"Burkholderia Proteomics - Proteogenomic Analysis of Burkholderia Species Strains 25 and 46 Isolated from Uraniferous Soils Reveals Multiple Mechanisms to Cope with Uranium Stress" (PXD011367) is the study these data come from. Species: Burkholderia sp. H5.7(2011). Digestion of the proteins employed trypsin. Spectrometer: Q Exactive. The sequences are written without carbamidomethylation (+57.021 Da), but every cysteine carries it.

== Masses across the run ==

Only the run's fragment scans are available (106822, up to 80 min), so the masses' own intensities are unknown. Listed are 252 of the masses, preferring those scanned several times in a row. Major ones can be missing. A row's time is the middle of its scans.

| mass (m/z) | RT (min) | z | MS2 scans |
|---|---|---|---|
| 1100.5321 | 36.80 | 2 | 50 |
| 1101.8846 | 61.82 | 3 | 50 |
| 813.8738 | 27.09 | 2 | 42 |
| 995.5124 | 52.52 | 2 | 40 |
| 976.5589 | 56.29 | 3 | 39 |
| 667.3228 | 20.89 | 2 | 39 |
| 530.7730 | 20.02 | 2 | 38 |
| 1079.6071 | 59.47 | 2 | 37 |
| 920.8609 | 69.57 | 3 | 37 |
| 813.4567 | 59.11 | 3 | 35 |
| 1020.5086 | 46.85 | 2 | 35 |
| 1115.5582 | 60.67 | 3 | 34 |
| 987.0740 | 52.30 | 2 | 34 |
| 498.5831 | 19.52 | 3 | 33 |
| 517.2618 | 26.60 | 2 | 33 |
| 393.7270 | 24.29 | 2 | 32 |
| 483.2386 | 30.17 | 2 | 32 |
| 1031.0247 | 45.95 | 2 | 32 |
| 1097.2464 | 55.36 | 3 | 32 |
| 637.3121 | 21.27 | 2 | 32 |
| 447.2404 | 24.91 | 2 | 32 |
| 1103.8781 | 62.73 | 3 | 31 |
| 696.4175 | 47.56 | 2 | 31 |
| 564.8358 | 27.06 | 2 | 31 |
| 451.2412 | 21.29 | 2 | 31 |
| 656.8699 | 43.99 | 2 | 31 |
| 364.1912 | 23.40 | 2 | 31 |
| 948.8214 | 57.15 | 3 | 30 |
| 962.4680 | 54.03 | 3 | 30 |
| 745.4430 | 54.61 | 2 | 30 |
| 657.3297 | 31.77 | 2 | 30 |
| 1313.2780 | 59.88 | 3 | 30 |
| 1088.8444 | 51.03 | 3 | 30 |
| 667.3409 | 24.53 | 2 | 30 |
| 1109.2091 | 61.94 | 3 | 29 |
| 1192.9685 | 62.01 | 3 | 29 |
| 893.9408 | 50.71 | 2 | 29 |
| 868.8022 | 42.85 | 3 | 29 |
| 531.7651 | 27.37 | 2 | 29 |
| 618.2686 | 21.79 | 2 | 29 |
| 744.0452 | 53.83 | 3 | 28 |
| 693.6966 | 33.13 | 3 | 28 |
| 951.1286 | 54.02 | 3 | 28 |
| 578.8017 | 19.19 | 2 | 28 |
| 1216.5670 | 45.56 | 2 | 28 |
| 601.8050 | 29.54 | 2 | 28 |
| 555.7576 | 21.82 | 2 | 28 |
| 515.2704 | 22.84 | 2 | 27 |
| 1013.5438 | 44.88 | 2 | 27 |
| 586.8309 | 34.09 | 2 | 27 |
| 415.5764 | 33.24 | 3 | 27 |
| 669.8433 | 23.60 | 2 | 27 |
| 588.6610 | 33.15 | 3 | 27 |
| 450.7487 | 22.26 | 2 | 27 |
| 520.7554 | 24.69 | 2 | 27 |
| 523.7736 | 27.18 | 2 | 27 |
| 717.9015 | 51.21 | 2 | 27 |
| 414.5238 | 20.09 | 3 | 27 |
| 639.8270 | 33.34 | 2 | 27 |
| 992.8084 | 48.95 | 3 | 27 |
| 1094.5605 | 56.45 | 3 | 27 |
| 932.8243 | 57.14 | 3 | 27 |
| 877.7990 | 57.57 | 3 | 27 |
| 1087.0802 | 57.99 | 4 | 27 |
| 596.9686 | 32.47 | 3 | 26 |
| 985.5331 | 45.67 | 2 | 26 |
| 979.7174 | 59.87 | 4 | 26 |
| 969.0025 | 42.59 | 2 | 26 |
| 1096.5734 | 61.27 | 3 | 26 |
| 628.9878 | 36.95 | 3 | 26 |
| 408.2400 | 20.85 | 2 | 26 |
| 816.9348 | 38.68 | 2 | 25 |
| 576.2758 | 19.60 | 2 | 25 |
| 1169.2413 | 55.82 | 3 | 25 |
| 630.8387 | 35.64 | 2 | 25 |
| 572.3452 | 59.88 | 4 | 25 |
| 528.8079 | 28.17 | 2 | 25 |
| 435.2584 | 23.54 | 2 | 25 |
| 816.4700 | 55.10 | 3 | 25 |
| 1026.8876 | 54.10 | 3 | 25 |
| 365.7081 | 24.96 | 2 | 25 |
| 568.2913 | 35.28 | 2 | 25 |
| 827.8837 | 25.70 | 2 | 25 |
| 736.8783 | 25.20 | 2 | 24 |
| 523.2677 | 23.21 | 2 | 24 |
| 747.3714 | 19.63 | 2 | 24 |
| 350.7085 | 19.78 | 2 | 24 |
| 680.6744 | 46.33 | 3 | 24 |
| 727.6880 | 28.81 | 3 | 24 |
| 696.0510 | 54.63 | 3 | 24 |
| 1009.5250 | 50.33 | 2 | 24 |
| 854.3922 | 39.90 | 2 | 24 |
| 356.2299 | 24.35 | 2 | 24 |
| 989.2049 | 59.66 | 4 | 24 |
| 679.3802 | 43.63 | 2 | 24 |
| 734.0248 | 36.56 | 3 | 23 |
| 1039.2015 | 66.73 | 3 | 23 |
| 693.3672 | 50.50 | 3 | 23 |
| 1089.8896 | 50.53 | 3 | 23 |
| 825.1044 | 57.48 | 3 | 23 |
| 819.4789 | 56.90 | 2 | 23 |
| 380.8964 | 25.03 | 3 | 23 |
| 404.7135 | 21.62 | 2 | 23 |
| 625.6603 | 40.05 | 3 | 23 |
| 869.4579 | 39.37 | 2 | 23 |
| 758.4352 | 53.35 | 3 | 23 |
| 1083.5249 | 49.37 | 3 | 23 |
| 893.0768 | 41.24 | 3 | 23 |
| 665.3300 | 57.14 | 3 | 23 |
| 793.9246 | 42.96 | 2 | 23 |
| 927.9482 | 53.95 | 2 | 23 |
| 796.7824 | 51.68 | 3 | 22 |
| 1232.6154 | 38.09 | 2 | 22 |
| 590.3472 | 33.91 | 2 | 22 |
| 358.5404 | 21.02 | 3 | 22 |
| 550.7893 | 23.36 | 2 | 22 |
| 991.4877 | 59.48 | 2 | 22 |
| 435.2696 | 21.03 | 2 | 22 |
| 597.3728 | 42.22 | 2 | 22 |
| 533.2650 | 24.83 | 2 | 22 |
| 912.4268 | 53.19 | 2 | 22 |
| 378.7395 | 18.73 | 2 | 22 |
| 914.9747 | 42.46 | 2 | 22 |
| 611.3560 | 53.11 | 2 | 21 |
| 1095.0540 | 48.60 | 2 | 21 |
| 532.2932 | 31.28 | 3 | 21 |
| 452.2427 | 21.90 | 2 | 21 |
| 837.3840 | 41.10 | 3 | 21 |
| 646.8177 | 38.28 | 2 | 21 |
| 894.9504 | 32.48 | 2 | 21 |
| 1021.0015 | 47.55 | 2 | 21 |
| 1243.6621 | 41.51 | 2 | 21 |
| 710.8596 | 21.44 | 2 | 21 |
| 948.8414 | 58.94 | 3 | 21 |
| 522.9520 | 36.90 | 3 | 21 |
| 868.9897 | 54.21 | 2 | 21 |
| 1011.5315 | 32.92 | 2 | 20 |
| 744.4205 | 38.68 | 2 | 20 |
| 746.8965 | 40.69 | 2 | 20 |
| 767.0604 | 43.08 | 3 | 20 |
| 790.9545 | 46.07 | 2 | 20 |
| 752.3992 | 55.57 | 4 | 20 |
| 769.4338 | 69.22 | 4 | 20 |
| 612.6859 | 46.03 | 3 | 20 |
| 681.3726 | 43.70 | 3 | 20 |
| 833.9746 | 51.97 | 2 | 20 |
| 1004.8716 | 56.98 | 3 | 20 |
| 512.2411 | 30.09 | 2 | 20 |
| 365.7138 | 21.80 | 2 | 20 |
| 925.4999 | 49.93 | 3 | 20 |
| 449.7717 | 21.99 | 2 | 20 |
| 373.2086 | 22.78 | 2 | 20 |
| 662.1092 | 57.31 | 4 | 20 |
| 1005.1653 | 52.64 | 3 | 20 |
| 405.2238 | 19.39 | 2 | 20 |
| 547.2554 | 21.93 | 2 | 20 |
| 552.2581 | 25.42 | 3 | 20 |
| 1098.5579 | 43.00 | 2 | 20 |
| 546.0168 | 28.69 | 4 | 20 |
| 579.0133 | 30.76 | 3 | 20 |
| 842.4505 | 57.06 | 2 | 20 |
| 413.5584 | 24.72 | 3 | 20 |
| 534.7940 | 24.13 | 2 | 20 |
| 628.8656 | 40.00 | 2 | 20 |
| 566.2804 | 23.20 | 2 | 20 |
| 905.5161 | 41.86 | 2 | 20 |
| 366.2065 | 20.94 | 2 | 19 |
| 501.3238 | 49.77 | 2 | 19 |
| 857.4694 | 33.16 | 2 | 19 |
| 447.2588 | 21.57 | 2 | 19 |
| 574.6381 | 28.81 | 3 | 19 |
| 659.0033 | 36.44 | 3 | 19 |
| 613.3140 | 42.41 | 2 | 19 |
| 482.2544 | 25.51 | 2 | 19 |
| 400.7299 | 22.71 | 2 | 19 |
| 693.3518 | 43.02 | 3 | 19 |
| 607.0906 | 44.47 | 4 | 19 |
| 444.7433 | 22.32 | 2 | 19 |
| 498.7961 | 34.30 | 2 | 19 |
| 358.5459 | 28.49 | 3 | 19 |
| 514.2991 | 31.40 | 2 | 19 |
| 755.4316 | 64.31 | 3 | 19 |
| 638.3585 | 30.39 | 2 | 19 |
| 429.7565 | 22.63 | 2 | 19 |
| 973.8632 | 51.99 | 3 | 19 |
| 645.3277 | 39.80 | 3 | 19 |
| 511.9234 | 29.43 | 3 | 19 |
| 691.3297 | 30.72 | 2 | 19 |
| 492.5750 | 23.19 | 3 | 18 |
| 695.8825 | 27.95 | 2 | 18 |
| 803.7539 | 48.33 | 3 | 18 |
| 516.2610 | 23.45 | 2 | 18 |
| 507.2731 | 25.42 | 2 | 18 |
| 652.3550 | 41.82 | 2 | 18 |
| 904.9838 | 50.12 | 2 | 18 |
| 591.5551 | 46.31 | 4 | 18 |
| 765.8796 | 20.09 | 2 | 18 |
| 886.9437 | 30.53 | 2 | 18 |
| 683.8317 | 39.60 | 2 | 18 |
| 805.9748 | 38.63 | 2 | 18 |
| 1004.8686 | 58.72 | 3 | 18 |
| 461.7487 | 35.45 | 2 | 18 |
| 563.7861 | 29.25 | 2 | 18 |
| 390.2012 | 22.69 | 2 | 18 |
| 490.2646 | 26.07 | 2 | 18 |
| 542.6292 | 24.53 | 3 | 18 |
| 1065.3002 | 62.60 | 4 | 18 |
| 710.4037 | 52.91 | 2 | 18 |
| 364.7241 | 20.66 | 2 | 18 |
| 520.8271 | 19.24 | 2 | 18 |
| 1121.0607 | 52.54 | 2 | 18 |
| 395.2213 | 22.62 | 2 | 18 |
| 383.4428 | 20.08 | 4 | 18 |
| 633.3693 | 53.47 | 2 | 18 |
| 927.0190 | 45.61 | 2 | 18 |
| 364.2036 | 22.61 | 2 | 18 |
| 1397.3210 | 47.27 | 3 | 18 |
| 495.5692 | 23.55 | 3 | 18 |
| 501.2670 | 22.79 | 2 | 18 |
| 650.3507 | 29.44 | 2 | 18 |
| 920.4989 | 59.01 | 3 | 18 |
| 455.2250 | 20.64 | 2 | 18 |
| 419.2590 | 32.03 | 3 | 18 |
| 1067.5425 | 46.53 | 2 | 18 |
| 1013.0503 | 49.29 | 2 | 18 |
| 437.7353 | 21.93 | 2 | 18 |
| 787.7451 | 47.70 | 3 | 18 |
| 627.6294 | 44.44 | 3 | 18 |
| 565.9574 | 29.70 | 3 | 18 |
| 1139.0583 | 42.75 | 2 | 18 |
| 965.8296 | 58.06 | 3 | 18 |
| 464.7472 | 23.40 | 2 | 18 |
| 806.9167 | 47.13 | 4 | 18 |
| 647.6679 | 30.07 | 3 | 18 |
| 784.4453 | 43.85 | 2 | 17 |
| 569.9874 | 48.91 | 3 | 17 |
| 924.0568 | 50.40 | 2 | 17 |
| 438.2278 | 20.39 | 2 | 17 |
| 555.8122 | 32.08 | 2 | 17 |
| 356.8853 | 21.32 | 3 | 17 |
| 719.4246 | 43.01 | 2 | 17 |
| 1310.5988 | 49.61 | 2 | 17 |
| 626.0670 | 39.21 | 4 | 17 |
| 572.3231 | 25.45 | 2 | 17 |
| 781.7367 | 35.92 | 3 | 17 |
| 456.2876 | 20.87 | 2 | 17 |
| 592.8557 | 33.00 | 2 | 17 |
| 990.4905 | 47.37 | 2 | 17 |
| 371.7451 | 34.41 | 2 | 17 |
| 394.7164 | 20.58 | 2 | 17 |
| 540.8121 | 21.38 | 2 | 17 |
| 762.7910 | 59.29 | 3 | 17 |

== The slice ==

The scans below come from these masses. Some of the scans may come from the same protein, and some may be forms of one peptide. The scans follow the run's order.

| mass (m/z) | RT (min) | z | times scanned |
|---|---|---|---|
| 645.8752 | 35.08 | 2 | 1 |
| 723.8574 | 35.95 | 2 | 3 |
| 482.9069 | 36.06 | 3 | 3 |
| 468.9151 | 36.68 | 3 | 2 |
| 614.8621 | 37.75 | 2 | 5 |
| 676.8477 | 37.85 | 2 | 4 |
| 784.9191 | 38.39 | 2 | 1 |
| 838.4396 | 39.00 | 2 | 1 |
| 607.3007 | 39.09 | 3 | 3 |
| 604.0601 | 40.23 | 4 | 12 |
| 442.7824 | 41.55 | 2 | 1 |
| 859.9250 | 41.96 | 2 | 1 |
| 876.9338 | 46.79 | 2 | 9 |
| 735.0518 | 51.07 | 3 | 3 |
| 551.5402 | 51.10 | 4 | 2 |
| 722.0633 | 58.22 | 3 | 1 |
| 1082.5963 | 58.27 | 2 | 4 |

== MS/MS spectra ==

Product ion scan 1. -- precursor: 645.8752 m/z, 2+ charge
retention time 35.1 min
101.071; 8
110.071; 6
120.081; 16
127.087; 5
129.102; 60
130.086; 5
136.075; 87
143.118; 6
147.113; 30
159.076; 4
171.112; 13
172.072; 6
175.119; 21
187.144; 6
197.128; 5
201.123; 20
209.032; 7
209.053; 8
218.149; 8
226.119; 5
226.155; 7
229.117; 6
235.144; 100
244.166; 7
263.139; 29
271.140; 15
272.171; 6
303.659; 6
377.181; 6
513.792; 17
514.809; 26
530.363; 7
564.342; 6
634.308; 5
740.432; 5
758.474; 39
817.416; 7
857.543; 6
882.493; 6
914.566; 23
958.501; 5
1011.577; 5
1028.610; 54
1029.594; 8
Marked peaks: y1 = 147.113, y2 = 218.149, y5 = 530.363, y7 = 758.474, y8 = 857.543, y9 = 914.566, y10 = 1028.610, y10²⁺ = 514.809, y11²⁺ = 564.342, b2 = 263.139, b3 = 377.181, y1-H2O = 129.102, y1-NH3 = 130.086, y2-NH3 = 201.123, y10-NH3 = 1011.577, a2 = 235.144, int NG = 172.072, int LD = 229.117, int VNG = 271.140, imm Y = 136.075
Interpretation: YVNGVLDKLAAK [almost certain]

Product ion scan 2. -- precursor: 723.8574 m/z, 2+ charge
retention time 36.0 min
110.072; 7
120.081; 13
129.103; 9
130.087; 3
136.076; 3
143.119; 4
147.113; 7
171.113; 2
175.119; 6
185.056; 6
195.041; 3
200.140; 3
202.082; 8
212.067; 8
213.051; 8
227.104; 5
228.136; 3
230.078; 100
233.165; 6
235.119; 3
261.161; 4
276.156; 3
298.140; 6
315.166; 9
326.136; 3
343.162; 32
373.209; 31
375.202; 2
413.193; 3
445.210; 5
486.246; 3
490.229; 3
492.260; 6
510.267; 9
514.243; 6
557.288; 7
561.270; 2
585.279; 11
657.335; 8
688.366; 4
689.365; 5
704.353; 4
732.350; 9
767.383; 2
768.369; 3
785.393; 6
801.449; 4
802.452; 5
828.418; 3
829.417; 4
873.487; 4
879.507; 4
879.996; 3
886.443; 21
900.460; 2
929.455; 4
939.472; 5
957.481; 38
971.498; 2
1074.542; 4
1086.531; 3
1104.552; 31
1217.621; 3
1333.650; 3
Marked peaks: y1 = 147.113, y2 = 276.156, y3 = 373.209, y4 = 510.267, y5 = 657.335, y6 = 785.393, y7 = 886.443, y8 = 957.481, y9 = 1104.552, b2 = 230.078, b3 = 343.162, b4 = 490.229, b5 = 561.270, y1-H2O = 129.103, y1-NH3 = 130.087, y4-H2O = 492.260, y6-H2O = 767.383, y6-NH3 = 768.369, y8-H2O = 939.472, y9-H2O = 1086.531, b2-H2O = 212.067, b2-NH3 = 213.051, b3-NH3 = 326.136, a2 = 202.082, a3 = 315.166, int NL-CO = 200.140, int PE = 227.104, int NL = 228.136, int LF-CO = 233.165, int HP = 235.119, int LF = 261.161, int NLF = 375.202, int QFH = 413.193, int TQFH = 514.243, imm H = 110.072, imm F = 120.081
Interpretation: DNLFATQFHPEK [almost certain]

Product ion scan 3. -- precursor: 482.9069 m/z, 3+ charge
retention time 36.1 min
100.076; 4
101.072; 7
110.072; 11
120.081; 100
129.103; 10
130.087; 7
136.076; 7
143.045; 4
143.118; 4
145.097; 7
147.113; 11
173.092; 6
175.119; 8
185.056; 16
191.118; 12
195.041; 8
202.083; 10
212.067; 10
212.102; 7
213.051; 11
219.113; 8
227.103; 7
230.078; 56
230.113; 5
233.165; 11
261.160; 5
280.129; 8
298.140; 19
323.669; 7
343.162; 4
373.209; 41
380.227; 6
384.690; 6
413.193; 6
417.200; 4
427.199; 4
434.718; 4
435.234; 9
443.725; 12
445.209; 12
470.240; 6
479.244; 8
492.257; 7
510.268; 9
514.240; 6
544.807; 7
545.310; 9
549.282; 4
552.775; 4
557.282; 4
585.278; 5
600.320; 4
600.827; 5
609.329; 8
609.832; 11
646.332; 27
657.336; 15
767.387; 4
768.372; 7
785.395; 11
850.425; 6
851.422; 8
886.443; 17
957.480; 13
The same neutral mass as scan 2, at another charge and at about the same time. Shared peaks include scan 2's b3, y1, y3, y4, y5, y6, y7 and y8.
Marked peaks: y1 = 147.113, y3 = 373.209, y4 = 510.268, y5 = 657.336, y6 = 785.395, y7 = 886.443, y7²⁺ = 443.725, y8 = 957.480, y8²⁺ = 479.244, y9²⁺ = 552.775, b2 = 230.078, b3 = 343.162, y1-H2O = 129.103, y1-NH3 = 130.087, y4-H2O = 492.257, y6-H2O = 767.387, y6-NH3 = 768.372, y6-NH3²⁺ = 384.690, y7-H2O²⁺ = 434.718, y8-H2O²⁺ = 470.240, y10-H2O²⁺ = 600.320, b2-H2O = 212.067, b2-NH3 = 213.051, a2 = 202.083, int AT-CO = 145.097, int AT = 173.092, int FA-CO = 191.118, int TQ-H2O = 212.102, int FA = 219.113, int PE = 227.103, int TQ = 230.113, int LF-CO = 233.165, int LF = 261.160, int QFH = 413.193, int TQFH = 514.240, imm Q = 101.072, imm H = 110.072, imm F = 120.081, y10-H2O²⁺ M+1 = 600.827
Interpretation: DNLFATQFHPEK [almost certain]
Probably co-isolated: LGFPNPYR (2+, m/z 482.26): y1 = 175.119, y3 = 435.234, y4 = 549.282, y5 = 646.332, y7 = 850.425

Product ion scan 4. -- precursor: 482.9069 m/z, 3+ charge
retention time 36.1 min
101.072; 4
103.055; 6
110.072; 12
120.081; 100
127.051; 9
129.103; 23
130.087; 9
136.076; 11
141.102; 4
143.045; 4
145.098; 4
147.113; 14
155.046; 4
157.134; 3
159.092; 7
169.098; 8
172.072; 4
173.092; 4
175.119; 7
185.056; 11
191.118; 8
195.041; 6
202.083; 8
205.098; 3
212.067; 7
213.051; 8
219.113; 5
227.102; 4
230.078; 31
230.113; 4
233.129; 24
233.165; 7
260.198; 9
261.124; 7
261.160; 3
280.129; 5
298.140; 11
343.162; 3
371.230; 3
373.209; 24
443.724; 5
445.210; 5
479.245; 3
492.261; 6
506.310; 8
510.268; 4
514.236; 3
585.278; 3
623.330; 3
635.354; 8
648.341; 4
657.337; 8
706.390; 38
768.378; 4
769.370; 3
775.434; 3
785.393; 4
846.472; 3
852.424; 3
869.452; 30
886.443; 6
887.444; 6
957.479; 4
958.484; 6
Same precursor as scan 3 and at about the same time. Recurring here: that scan's y3, y4, y5, y6, y7, y7²⁺, y8 and y8²⁺.
Marked peaks: y1 = 147.113, y3 = 373.209, y4 = 510.268, y5 = 657.337, y6 = 785.393, y7 = 886.443, y7²⁺ = 443.724, y8 = 957.479, y8²⁺ = 479.245, b2 = 230.078, b3 = 343.162, y1-H2O = 129.103, y1-NH3 = 130.087, y4-H2O = 492.261, b2-H2O = 212.067, b2-NH3 = 213.051, a2 = 202.083, int AT-CO = 145.098, int AT = 173.092, int FA-CO = 191.118, int FA = 219.113, int PE = 227.102, int TQ = 230.113, int LF-CO = 233.165, int LF = 261.160, imm Q = 101.072, imm H = 110.072, imm F = 120.081, y7 M+1 = 887.444
Interpretation: DNLFATQFHPEK [almost certain]

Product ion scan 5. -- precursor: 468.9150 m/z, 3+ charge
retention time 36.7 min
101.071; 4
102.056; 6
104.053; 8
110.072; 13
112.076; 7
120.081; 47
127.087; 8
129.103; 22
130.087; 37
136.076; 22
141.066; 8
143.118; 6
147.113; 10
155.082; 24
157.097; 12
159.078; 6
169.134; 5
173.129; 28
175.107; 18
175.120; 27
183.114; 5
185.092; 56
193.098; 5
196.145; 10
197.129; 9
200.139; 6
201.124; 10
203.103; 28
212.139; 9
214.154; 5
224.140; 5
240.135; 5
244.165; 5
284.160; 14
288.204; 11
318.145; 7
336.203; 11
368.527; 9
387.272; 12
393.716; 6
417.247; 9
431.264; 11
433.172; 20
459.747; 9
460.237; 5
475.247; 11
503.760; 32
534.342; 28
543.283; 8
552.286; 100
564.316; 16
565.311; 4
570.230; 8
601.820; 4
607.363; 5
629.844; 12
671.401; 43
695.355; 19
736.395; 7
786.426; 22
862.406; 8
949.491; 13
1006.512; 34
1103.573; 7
Marked peaks: y1 = 175.120, y2 = 288.204, y3 = 387.272, y4 = 534.342, y5 = 671.401, y5²⁺ = 336.203, y6 = 786.426, y6²⁺ = 393.716, y7 = 949.491, y7²⁺ = 475.247, y8 = 1006.512, y8²⁺ = 503.760, y9 = 1103.573, y9²⁺ = 552.286, y9³⁺ = 368.527, y10²⁺ = 601.820, b2 = 203.103, y9-H2O²⁺ = 543.283, b2-H2O = 185.092, b3-H2O = 284.160, a2 = 175.107, int PG-CO = 127.087, int PG = 155.082, int VP-CO = 169.134, int TV-CO = 173.129, int TV-H2O = 183.114, int VP = 197.129, int TV = 201.124, int PGY = 318.145, int PGYD = 433.172, int PGYDH = 570.230, imm H = 110.072, imm F = 120.081, imm Y = 136.076
Interpretation: TTVPGYDHFVLR [almost certain]

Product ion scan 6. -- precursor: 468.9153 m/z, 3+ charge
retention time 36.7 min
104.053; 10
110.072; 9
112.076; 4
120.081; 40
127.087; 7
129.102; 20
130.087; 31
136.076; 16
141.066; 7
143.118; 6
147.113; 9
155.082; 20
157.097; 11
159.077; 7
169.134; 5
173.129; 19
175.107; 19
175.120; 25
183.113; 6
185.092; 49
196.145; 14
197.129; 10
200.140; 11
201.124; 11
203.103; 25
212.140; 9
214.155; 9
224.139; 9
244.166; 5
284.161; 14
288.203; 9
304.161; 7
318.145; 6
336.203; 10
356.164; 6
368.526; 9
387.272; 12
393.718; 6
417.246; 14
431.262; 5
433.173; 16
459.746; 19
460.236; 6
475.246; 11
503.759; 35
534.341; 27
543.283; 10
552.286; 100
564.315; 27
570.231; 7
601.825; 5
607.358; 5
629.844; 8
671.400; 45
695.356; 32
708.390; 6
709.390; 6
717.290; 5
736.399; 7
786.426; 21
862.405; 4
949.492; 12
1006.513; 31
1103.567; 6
The same precursor as scan 5 and at about the same time. Recurring here: scan 5's y7, y7²⁺, y8, y8²⁺, y9, y9²⁺, y9³⁺ and y10²⁺.
Marked peaks: y1 = 175.120, y2 = 288.203, y3 = 387.272, y4 = 534.341, y5 = 671.400, y5²⁺ = 336.203, y6 = 786.426, y6²⁺ = 393.718, y7 = 949.492, y7²⁺ = 475.246, y8 = 1006.513, y8²⁺ = 503.759, y9 = 1103.567, y9²⁺ = 552.286, y9³⁺ = 368.526, y10²⁺ = 601.825, b2 = 203.103, y9-H2O²⁺ = 543.283, b2-H2O = 185.092, b3-H2O = 284.161, a2 = 175.107, int PG-CO = 127.087, int PG = 155.082, int VP-CO = 169.134, int TV-CO = 173.129, int TV-H2O = 183.113, int VP = 197.129, int TV = 201.124, int PGY = 318.145, int PGYD = 433.173, int PGYDH = 570.231, imm H = 110.072, imm F = 120.081, imm Y = 136.076
Interpretation: TTVPGYDHFVLR [almost certain]

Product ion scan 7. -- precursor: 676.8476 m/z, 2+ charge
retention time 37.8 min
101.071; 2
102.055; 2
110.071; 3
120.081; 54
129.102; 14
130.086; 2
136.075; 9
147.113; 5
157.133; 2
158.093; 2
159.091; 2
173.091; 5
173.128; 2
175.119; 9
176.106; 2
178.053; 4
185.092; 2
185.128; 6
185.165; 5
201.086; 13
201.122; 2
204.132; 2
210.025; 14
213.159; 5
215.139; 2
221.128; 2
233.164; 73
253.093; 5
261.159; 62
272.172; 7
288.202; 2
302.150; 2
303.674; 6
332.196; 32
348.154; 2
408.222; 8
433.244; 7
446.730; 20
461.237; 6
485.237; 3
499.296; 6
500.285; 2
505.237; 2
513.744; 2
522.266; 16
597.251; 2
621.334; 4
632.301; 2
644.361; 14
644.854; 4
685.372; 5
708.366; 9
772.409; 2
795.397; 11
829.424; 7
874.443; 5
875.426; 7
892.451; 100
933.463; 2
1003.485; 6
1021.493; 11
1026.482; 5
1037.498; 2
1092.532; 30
Marked peaks: y1 = 147.113, y2 = 204.132, y4 = 408.222, y5 = 522.266, y6 = 621.334, y7 = 708.366, y8 = 795.397, y9 = 892.451, y9²⁺ = 446.730, y10 = 1021.493, b2 = 261.159, b3 = 332.196, b4 = 461.237, b10 = 1092.532, y1-H2O = 129.102, y1-NH3 = 130.086, y5-NH3 = 505.237, y9-H2O = 874.443, y9-NH3 = 875.426, y10-H2O = 1003.485, a2 = 233.164, a4 = 433.244, int LA-CO = 157.133, int AE-CO = 173.091, int PS = 185.092, int LA = 185.128, int AE = 201.086, int PSSVN = 485.237, int PSSVNF = 632.301, imm E = 102.055, imm F = 120.081
Interpretation: FLAEPSSVNFGGK [almost certain]

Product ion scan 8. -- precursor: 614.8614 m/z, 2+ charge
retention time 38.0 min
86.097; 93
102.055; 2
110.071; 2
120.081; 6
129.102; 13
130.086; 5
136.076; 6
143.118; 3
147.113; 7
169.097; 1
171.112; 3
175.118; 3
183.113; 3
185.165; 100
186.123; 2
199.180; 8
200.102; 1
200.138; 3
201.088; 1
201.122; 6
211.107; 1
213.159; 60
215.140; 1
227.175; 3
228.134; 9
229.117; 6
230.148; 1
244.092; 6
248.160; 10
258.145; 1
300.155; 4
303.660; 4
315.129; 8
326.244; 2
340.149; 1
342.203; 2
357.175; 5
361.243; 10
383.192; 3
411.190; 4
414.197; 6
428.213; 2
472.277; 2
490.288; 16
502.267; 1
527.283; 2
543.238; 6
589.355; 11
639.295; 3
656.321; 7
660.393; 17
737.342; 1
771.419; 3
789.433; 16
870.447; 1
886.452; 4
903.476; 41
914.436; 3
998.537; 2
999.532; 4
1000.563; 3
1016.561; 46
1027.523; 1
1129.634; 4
Marked peaks: y1 = 147.113, y2 = 248.160, y3 = 361.243, y4 = 490.288, y5 = 589.355, y6 = 660.393, y7 = 789.433, y8 = 903.476, y9 = 1016.561, b2 = 213.159, b3 = 326.244, y1-H2O = 129.102, y1-NH3 = 130.086, y2-H2O = 230.148, y4-H2O = 472.277, y7-H2O = 771.419, y8-NH3 = 886.452, y9-NH3 = 999.532, a2 = 185.165, int AV-CO = 143.118, int AV = 171.112, int II-CO = 199.180, int IN-CO = 200.138, int EA = 201.088, int VE-CO = 201.122, int VE-H2O = 211.107, int LT = 215.140, int II = 227.175, int IN = 228.134, int VE = 229.117, int NE = 244.092, int EAV = 300.155, int NEA = 315.129, int VEL = 342.203, int INE = 357.175, int NEAV = 414.197, int INEA = 428.213, imm L/I = 86.097, imm E = 102.055
Interpretation: VIINEAVELTK [almost certain]

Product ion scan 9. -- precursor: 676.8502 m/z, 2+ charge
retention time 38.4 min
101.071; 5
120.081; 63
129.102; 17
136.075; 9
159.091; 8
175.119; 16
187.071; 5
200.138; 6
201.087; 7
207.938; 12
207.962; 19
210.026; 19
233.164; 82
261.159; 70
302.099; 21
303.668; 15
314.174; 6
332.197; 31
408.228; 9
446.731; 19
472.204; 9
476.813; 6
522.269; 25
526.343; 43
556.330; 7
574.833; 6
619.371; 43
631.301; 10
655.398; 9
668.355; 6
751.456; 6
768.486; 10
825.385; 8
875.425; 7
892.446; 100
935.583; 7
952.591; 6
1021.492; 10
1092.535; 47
Same precursor as scan 7. Recurring here: scan 7's b2, b3, b10, y4, y5, y9, y9²⁺ and y10.
Marked peaks: y4 = 408.228, y5 = 522.269, y9 = 892.446, y9²⁺ = 446.731, y10 = 1021.492, b2 = 261.159, b3 = 332.197, b10 = 1092.535, y1-H2O = 129.102, y9-NH3 = 875.425, a2 = 233.164, int AE = 201.087, imm F = 120.081
Interpretation: FLAEPSSVNFGGK [almost certain]
Probably co-isolated: DADVALLVGARPR (2+, m/z 676.89): y1 = 175.119, b2 = 187.071, b3 = 302.099, b5 = 472.204, y5 = 556.330, y6 = 655.398, y7 = 768.486

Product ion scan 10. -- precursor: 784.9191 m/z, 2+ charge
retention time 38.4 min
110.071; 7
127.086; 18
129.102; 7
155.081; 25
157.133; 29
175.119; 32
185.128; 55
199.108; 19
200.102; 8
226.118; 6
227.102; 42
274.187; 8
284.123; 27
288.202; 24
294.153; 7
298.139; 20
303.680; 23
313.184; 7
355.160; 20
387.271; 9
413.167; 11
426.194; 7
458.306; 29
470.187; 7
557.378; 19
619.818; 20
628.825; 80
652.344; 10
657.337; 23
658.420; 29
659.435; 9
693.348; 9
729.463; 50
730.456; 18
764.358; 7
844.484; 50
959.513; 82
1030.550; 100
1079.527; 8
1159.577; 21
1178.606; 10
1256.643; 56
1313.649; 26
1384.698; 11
Marked peaks: y1 = 175.119, y2 = 274.187, y3 = 387.271, y4 = 458.306, y5 = 557.378, y6 = 658.420, y7 = 729.463, y8 = 844.484, y9 = 959.513, y10 = 1030.550, y11 = 1159.577, y12 = 1256.643, y12²⁺ = 628.825, y13 = 1313.649, y13²⁺ = 657.337, y14 = 1384.698, b2 = 185.128, b4 = 313.184, y12-H2O²⁺ = 619.818, a2 = 157.133, int GP-CO = 127.086, int GP = 155.081, int PE-CO = 199.108, int AAG = 200.102, int AGP = 226.118, int PE = 227.102, int GPE = 284.123, int PEA = 298.139, int AGPE = 355.160, int PEAD = 413.167
Interpretation: LAAGPEADDATVALVR [almost certain]

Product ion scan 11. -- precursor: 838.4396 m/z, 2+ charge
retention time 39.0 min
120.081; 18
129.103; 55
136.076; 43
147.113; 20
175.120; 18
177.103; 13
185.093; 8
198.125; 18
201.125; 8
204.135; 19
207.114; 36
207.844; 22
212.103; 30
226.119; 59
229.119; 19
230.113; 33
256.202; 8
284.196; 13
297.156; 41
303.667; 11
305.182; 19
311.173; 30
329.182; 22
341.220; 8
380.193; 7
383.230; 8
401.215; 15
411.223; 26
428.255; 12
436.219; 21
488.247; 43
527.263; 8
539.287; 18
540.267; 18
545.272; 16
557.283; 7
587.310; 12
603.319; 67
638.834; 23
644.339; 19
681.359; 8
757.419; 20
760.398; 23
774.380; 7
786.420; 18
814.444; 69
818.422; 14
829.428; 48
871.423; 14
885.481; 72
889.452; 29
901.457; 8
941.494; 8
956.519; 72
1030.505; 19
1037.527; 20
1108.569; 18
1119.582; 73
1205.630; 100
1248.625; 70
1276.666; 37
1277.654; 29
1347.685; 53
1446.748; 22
Marked peaks: y1 = 175.120, y3 = 401.215, y4 = 488.247, y5 = 587.310, y7 = 757.419, y8 = 814.444, y9 = 885.481, y10 = 956.519, y11 = 1119.582, y12 = 1248.625, y13 = 1347.685, b2 = 230.113, b3 = 329.182, b4 = 428.255, b2-H2O = 212.103, b3-H2O = 311.173, b4-NH3 = 411.223, b5-H2O = 539.287, b5-NH3 = 540.267, parent-H2O²⁺ = 829.428, int SP = 185.093, int TV = 201.125, int VE = 229.119, imm Y = 136.076
Interpretation: QTVVEYAAGGIVSPER [almost certain]

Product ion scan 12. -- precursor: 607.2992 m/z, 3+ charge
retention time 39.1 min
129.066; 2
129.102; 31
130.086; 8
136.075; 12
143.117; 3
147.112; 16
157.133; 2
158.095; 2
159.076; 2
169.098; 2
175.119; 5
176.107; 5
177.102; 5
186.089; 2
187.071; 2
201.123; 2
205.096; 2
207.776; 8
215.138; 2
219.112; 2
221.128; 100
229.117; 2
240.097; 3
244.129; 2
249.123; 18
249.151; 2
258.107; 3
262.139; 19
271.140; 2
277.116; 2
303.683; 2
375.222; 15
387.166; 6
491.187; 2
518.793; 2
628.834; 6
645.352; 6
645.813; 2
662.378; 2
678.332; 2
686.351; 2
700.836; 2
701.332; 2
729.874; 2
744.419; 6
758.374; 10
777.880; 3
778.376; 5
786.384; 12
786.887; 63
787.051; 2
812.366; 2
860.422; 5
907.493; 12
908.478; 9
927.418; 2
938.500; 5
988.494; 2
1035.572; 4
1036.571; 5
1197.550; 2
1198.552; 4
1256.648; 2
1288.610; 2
Marked peaks: y1 = 147.112, y2 = 262.139, y3 = 375.222, y6 = 645.352, y7 = 744.419, y8 = 907.493, y9 = 1035.572, y15²⁺ = 786.384, b2 = 249.123, y1-H2O = 129.102, y1-NH3 = 130.086, y2-H2O = 244.129, y15-NH3²⁺ = 777.880, a2 = 221.128, int FG-CO = 177.102, int LD-CO = 201.123, int FG = 205.096, int LD = 229.117, int VNG = 271.140, imm Y = 136.075, y15-NH3²⁺ M+1 = 778.376, y9 M+1 = 1036.571
Interpretation: TFGGSDGYKYVNGVLDK [almost certain]

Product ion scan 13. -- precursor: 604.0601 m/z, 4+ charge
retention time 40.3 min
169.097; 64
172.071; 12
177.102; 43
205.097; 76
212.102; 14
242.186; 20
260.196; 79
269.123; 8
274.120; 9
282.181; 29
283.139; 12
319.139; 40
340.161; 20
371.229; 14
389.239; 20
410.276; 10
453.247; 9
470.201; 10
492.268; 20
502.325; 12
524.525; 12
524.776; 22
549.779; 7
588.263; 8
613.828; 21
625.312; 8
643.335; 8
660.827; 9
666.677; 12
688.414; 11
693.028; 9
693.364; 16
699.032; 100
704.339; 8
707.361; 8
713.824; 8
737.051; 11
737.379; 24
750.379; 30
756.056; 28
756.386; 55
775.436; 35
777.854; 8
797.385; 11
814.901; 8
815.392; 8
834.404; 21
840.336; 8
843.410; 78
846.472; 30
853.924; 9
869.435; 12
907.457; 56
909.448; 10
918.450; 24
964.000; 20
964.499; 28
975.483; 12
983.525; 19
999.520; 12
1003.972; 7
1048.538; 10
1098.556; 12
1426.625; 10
Marked peaks: none made
Interpretation: not identified

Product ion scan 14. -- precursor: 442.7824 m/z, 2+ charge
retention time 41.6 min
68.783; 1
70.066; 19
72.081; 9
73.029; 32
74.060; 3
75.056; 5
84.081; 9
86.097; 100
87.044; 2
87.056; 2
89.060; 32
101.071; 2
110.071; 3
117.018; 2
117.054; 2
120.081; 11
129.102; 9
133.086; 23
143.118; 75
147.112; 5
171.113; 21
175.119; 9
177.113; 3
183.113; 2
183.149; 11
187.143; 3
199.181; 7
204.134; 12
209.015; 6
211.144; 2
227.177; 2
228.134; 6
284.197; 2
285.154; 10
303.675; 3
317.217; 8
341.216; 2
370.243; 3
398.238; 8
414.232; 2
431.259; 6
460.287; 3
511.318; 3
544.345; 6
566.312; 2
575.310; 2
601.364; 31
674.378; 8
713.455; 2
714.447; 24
Marked peaks: y1 = 147.112, y2 = 204.134, y3 = 317.217, y4 = 431.259, y5 = 544.345, y6 = 601.364, y7 = 714.447, b2 = 171.113, b3 = 284.197, b4 = 341.216, y1-H2O = 129.102, y4-NH3 = 414.232, a2 = 143.118, int IL-CO = 199.181, int IL = 227.177, int LN = 228.134, int GLN = 285.154, int LGLN = 398.238, imm K-NH3 = 84.081, imm L/I = 86.097, imm N = 87.056
Interpretation: GILGLNIGK [almost certain]

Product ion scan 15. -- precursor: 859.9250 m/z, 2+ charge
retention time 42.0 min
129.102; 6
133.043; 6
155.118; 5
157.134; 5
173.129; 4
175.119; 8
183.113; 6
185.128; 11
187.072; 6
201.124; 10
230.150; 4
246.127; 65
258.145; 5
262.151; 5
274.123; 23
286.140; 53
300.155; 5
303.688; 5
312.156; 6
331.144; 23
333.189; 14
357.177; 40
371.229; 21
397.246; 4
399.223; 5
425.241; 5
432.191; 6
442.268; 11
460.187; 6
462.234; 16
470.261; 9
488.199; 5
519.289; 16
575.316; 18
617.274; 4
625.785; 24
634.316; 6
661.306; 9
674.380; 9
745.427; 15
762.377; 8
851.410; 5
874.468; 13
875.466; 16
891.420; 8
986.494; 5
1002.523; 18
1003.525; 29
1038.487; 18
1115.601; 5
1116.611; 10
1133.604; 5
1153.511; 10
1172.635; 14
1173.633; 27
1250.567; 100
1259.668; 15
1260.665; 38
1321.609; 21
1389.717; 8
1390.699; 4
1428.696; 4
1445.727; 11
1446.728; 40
Marked peaks: y1 = 175.119, y2 = 262.151, y3 = 333.189, y4 = 462.234, y5 = 575.316, y6 = 674.380, y7 = 745.427, y8 = 874.468, y9 = 1002.523, y10 = 1115.601, y11 = 1172.635, y12 = 1259.668, y14 = 1445.727, b2 = 274.123, b3 = 331.144, b4 = 460.187, y14-NH3 = 1428.696, a1 = 133.043, a2 = 246.127, a4 = 432.191, parent-NH3²⁺ = 851.410, int SGL = 258.145, int LGE = 300.155
Interpretation: CLGESGLQEAVIEASR [about even]; else CLGESGLQEAVLEASR [about even]
The I/L forms fit the peaks equally well.
Probably co-isolated: LGDIAPDFEQDSSLGR (2+, m/z 860.41): b3 = 286.140, b4 = 399.223, b5 = 470.261, y5 = 519.289, y6 = 634.316, y7 = 762.377, y8 = 891.420, y9 = 1038.487, y10 = 1153.511, y11 = 1250.567, y12 = 1321.609

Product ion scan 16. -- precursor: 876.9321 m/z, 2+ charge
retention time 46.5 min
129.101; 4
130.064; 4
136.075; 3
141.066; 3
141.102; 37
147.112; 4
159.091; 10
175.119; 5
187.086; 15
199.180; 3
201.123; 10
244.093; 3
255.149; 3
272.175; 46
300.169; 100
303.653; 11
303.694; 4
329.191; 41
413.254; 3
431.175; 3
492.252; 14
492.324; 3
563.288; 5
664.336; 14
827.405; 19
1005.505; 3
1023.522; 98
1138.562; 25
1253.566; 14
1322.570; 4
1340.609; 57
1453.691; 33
Marked peaks: none made
Interpretation: no confident match

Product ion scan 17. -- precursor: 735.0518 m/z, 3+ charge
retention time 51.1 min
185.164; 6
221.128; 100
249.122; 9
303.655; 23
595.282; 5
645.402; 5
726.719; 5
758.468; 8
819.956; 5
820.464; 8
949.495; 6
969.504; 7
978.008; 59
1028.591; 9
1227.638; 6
Against scan 12, the neutral mass is about 383.26 Da heavier. Recurring here: scan 12's b2. Shifted by that mass, divided by the ion's charge: scan 12's y3 to 758.468 (y7 here), y6 to 1028.591 (y10 here), y15²⁺ to 978.008 (y19²⁺ here).
Marked peaks: y7 = 758.468, y10 = 1028.591, y15²⁺ = 819.956, y18²⁺ = 949.495, y19²⁺ = 978.008, b2 = 249.122, y19-NH3²⁺ = 969.504, a2 = 221.128, y15²⁺ M+1 = 820.464
Interpretation: TFGGSDGYKYVNGVLDKLAAK [highly likely]

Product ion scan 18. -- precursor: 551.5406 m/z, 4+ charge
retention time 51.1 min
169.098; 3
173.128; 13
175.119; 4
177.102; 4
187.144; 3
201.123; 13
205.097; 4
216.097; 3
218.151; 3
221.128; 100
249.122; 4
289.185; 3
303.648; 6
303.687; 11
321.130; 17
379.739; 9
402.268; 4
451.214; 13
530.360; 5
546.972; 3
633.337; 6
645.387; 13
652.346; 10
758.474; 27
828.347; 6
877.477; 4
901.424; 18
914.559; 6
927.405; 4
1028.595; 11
The same neutral mass as scan 17, at another charge and at about the same time. Recurring here: scan 17's b2, y7 and y10.
Marked peaks: y2 = 218.151, y3 = 289.185, y4 = 402.268, y5 = 530.360, y6 = 645.387, y7 = 758.474, y7²⁺ = 379.739, y9 = 914.559, y10 = 1028.595, y15³⁺ = 546.972, y16²⁺ = 877.477, y18³⁺ = 633.337, y19³⁺ = 652.346, b2 = 249.122, b17²⁺ = 901.424, y2-NH3 = 201.123, a2 = 221.128, int FG-CO = 177.102, int FG = 205.097
Interpretation: TFGGSDGYKYVNGVLDKLAAK [almost certain]

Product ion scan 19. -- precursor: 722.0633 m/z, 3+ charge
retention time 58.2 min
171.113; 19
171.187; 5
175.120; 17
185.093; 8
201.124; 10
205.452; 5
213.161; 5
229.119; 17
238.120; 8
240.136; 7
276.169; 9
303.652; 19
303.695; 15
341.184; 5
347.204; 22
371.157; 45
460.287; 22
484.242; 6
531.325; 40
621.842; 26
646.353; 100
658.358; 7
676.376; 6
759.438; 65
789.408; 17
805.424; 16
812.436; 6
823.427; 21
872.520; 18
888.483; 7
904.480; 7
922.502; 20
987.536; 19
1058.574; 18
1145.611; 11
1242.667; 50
Marked peaks: y1 = 175.120, y2 = 276.169, y3 = 347.204, y4 = 460.287, y5 = 531.325, y6 = 646.353, y7 = 759.438, y8 = 872.520, y9 = 987.536, y10 = 1058.574, y11 = 1145.611, y12 = 1242.667, y12²⁺ = 621.842, b2 = 171.113, b7 = 676.376, b8 = 823.427, b9 = 922.502, b7-H2O = 658.358, b8-H2O = 805.424, b9-H2O = 904.480, int PS = 185.093, int VT = 201.124, int DL = 229.119, int PSAD = 371.157, int PSADL = 484.242
Interpretation: AVTGSLFFVPSADLLDALATR [almost certain]

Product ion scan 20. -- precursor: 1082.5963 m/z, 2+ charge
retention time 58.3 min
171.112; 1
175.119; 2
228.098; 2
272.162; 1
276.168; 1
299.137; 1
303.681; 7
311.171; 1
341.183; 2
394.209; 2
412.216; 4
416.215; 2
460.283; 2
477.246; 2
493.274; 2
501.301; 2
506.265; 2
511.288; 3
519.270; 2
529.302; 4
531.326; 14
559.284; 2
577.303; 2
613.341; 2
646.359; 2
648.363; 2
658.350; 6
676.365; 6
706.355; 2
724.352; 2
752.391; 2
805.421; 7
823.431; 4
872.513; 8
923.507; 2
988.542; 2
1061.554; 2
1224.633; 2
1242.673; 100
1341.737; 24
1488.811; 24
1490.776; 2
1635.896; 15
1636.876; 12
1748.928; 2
Same neutral mass as scan 19, in a different charge state and at about the same time. Recurring here: that scan's b8, y1, y2, y4, y5, y6, y8 and y12.
Marked peaks: y1 = 175.119, y2 = 276.168, y4 = 460.283, y5 = 531.326, y6 = 646.359, y8 = 872.513, y12 = 1242.673, y13 = 1341.737, y14 = 1488.811, y15 = 1635.896, y16 = 1748.928, b2 = 171.112, b3 = 272.162, b5 = 416.215, b6 = 529.302, b7 = 676.365, b8 = 823.431, y19-H2O²⁺ = 988.542, b4-H2O = 311.171, b6-H2O = 511.288, b7-H2O = 658.350, b8-H2O = 805.421, a6 = 501.301
Interpretation: AVTGSLFFVPSADLLDALATR [highly likely]

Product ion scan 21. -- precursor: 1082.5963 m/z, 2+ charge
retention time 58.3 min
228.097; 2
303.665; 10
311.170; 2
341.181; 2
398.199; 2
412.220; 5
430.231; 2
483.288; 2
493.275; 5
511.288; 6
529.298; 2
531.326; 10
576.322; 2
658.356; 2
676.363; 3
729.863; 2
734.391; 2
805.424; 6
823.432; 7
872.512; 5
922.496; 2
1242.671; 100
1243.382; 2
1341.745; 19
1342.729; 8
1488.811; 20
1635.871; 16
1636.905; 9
The same precursor as scan 20 and at about the same time. Shared peaks include scan 20's b7, b8, y5, y8, y12, y13, y14 and y15.
Marked peaks: y5 = 531.326, y8 = 872.512, y12 = 1242.671, y13 = 1341.745, y14 = 1488.811, y15 = 1635.871, b6 = 529.298, b7 = 676.363, b8 = 823.432, b9 = 922.496, b4-H2O = 311.170, b5-H2O = 398.199, b6-H2O = 511.288, b7-H2O = 658.356, b8-H2O = 805.424
Interpretation: AVTGSLFFVPSADLLDALATR [highly likely]

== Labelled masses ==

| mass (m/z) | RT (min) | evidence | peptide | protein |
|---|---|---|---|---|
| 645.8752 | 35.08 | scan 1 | YVNGVLDKLAAK | nusB |
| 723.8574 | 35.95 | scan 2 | DNLFATQFHPEK | hisH |
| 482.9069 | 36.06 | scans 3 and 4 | DNLFATQFHPEK | hisH |
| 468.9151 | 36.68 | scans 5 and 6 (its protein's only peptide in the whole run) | TTVPGYDHFVLR | Exopolysaccharide biosynthesis protein YbjH (A0A108CEV3) (rests on one peptide) |
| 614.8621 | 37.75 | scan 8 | VIINEAVELTK | nusB |
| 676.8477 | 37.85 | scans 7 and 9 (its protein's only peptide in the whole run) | FLAEPSSVNFGGK | Acyl-CoA thioesterase (A0AAQ0FHC0) (rests on one peptide) |
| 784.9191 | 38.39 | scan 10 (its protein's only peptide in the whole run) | LAAGPEADDATVALVR | Glutathione transport system permease protein GsiC (A0ABM6P378) (rests on one peptide) |
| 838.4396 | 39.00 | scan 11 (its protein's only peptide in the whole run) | QTVVEYAAGGIVSPER | Ornithine cyclodeaminase (A0AAW3N1M1) (rests on one peptide) |
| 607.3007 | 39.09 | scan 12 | TFGGSDGYKYVNGVLDK | nusB |
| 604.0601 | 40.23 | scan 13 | unknown | - |
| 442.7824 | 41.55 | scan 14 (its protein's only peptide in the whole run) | GILGLNIGK | pyrD (rests on one peptide) |
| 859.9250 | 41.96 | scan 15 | CLGESGLQEAVIEASR (I or L uncertain) | hisH |
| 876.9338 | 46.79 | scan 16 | unknown | - |
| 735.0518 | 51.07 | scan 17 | TFGGSDGYKYVNGVLDKLAAK | nusB |
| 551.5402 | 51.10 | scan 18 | TFGGSDGYKYVNGVLDKLAAK | nusB |
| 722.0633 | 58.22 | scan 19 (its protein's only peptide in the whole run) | AVTGSLFFVPSADLLDALATR | Peroxidase (A0A1B4LID0) (rests on one peptide) |
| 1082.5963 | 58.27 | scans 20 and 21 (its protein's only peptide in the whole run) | AVTGSLFFVPSADLLDALATR | Peroxidase (A0A1B4LID0) (rests on one peptide) |

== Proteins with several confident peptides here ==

- Scans 1, 8, 12, 17 and 18: 4 peptides of Transcription antitermination protein NusB (nusB, A0A108CXZ9, Burkholderia ubonensis). These scans cover residues 102-133 of its 145 residues.
- Scans 2, 3, 4 and 15: 2 peptides of Imidazole glycerol phosphate synthase subunit HisH (hisH, B4XNK2, Burkholderia cepacia). These scans cover residues 60-75 and 185-196 of its 213 residues.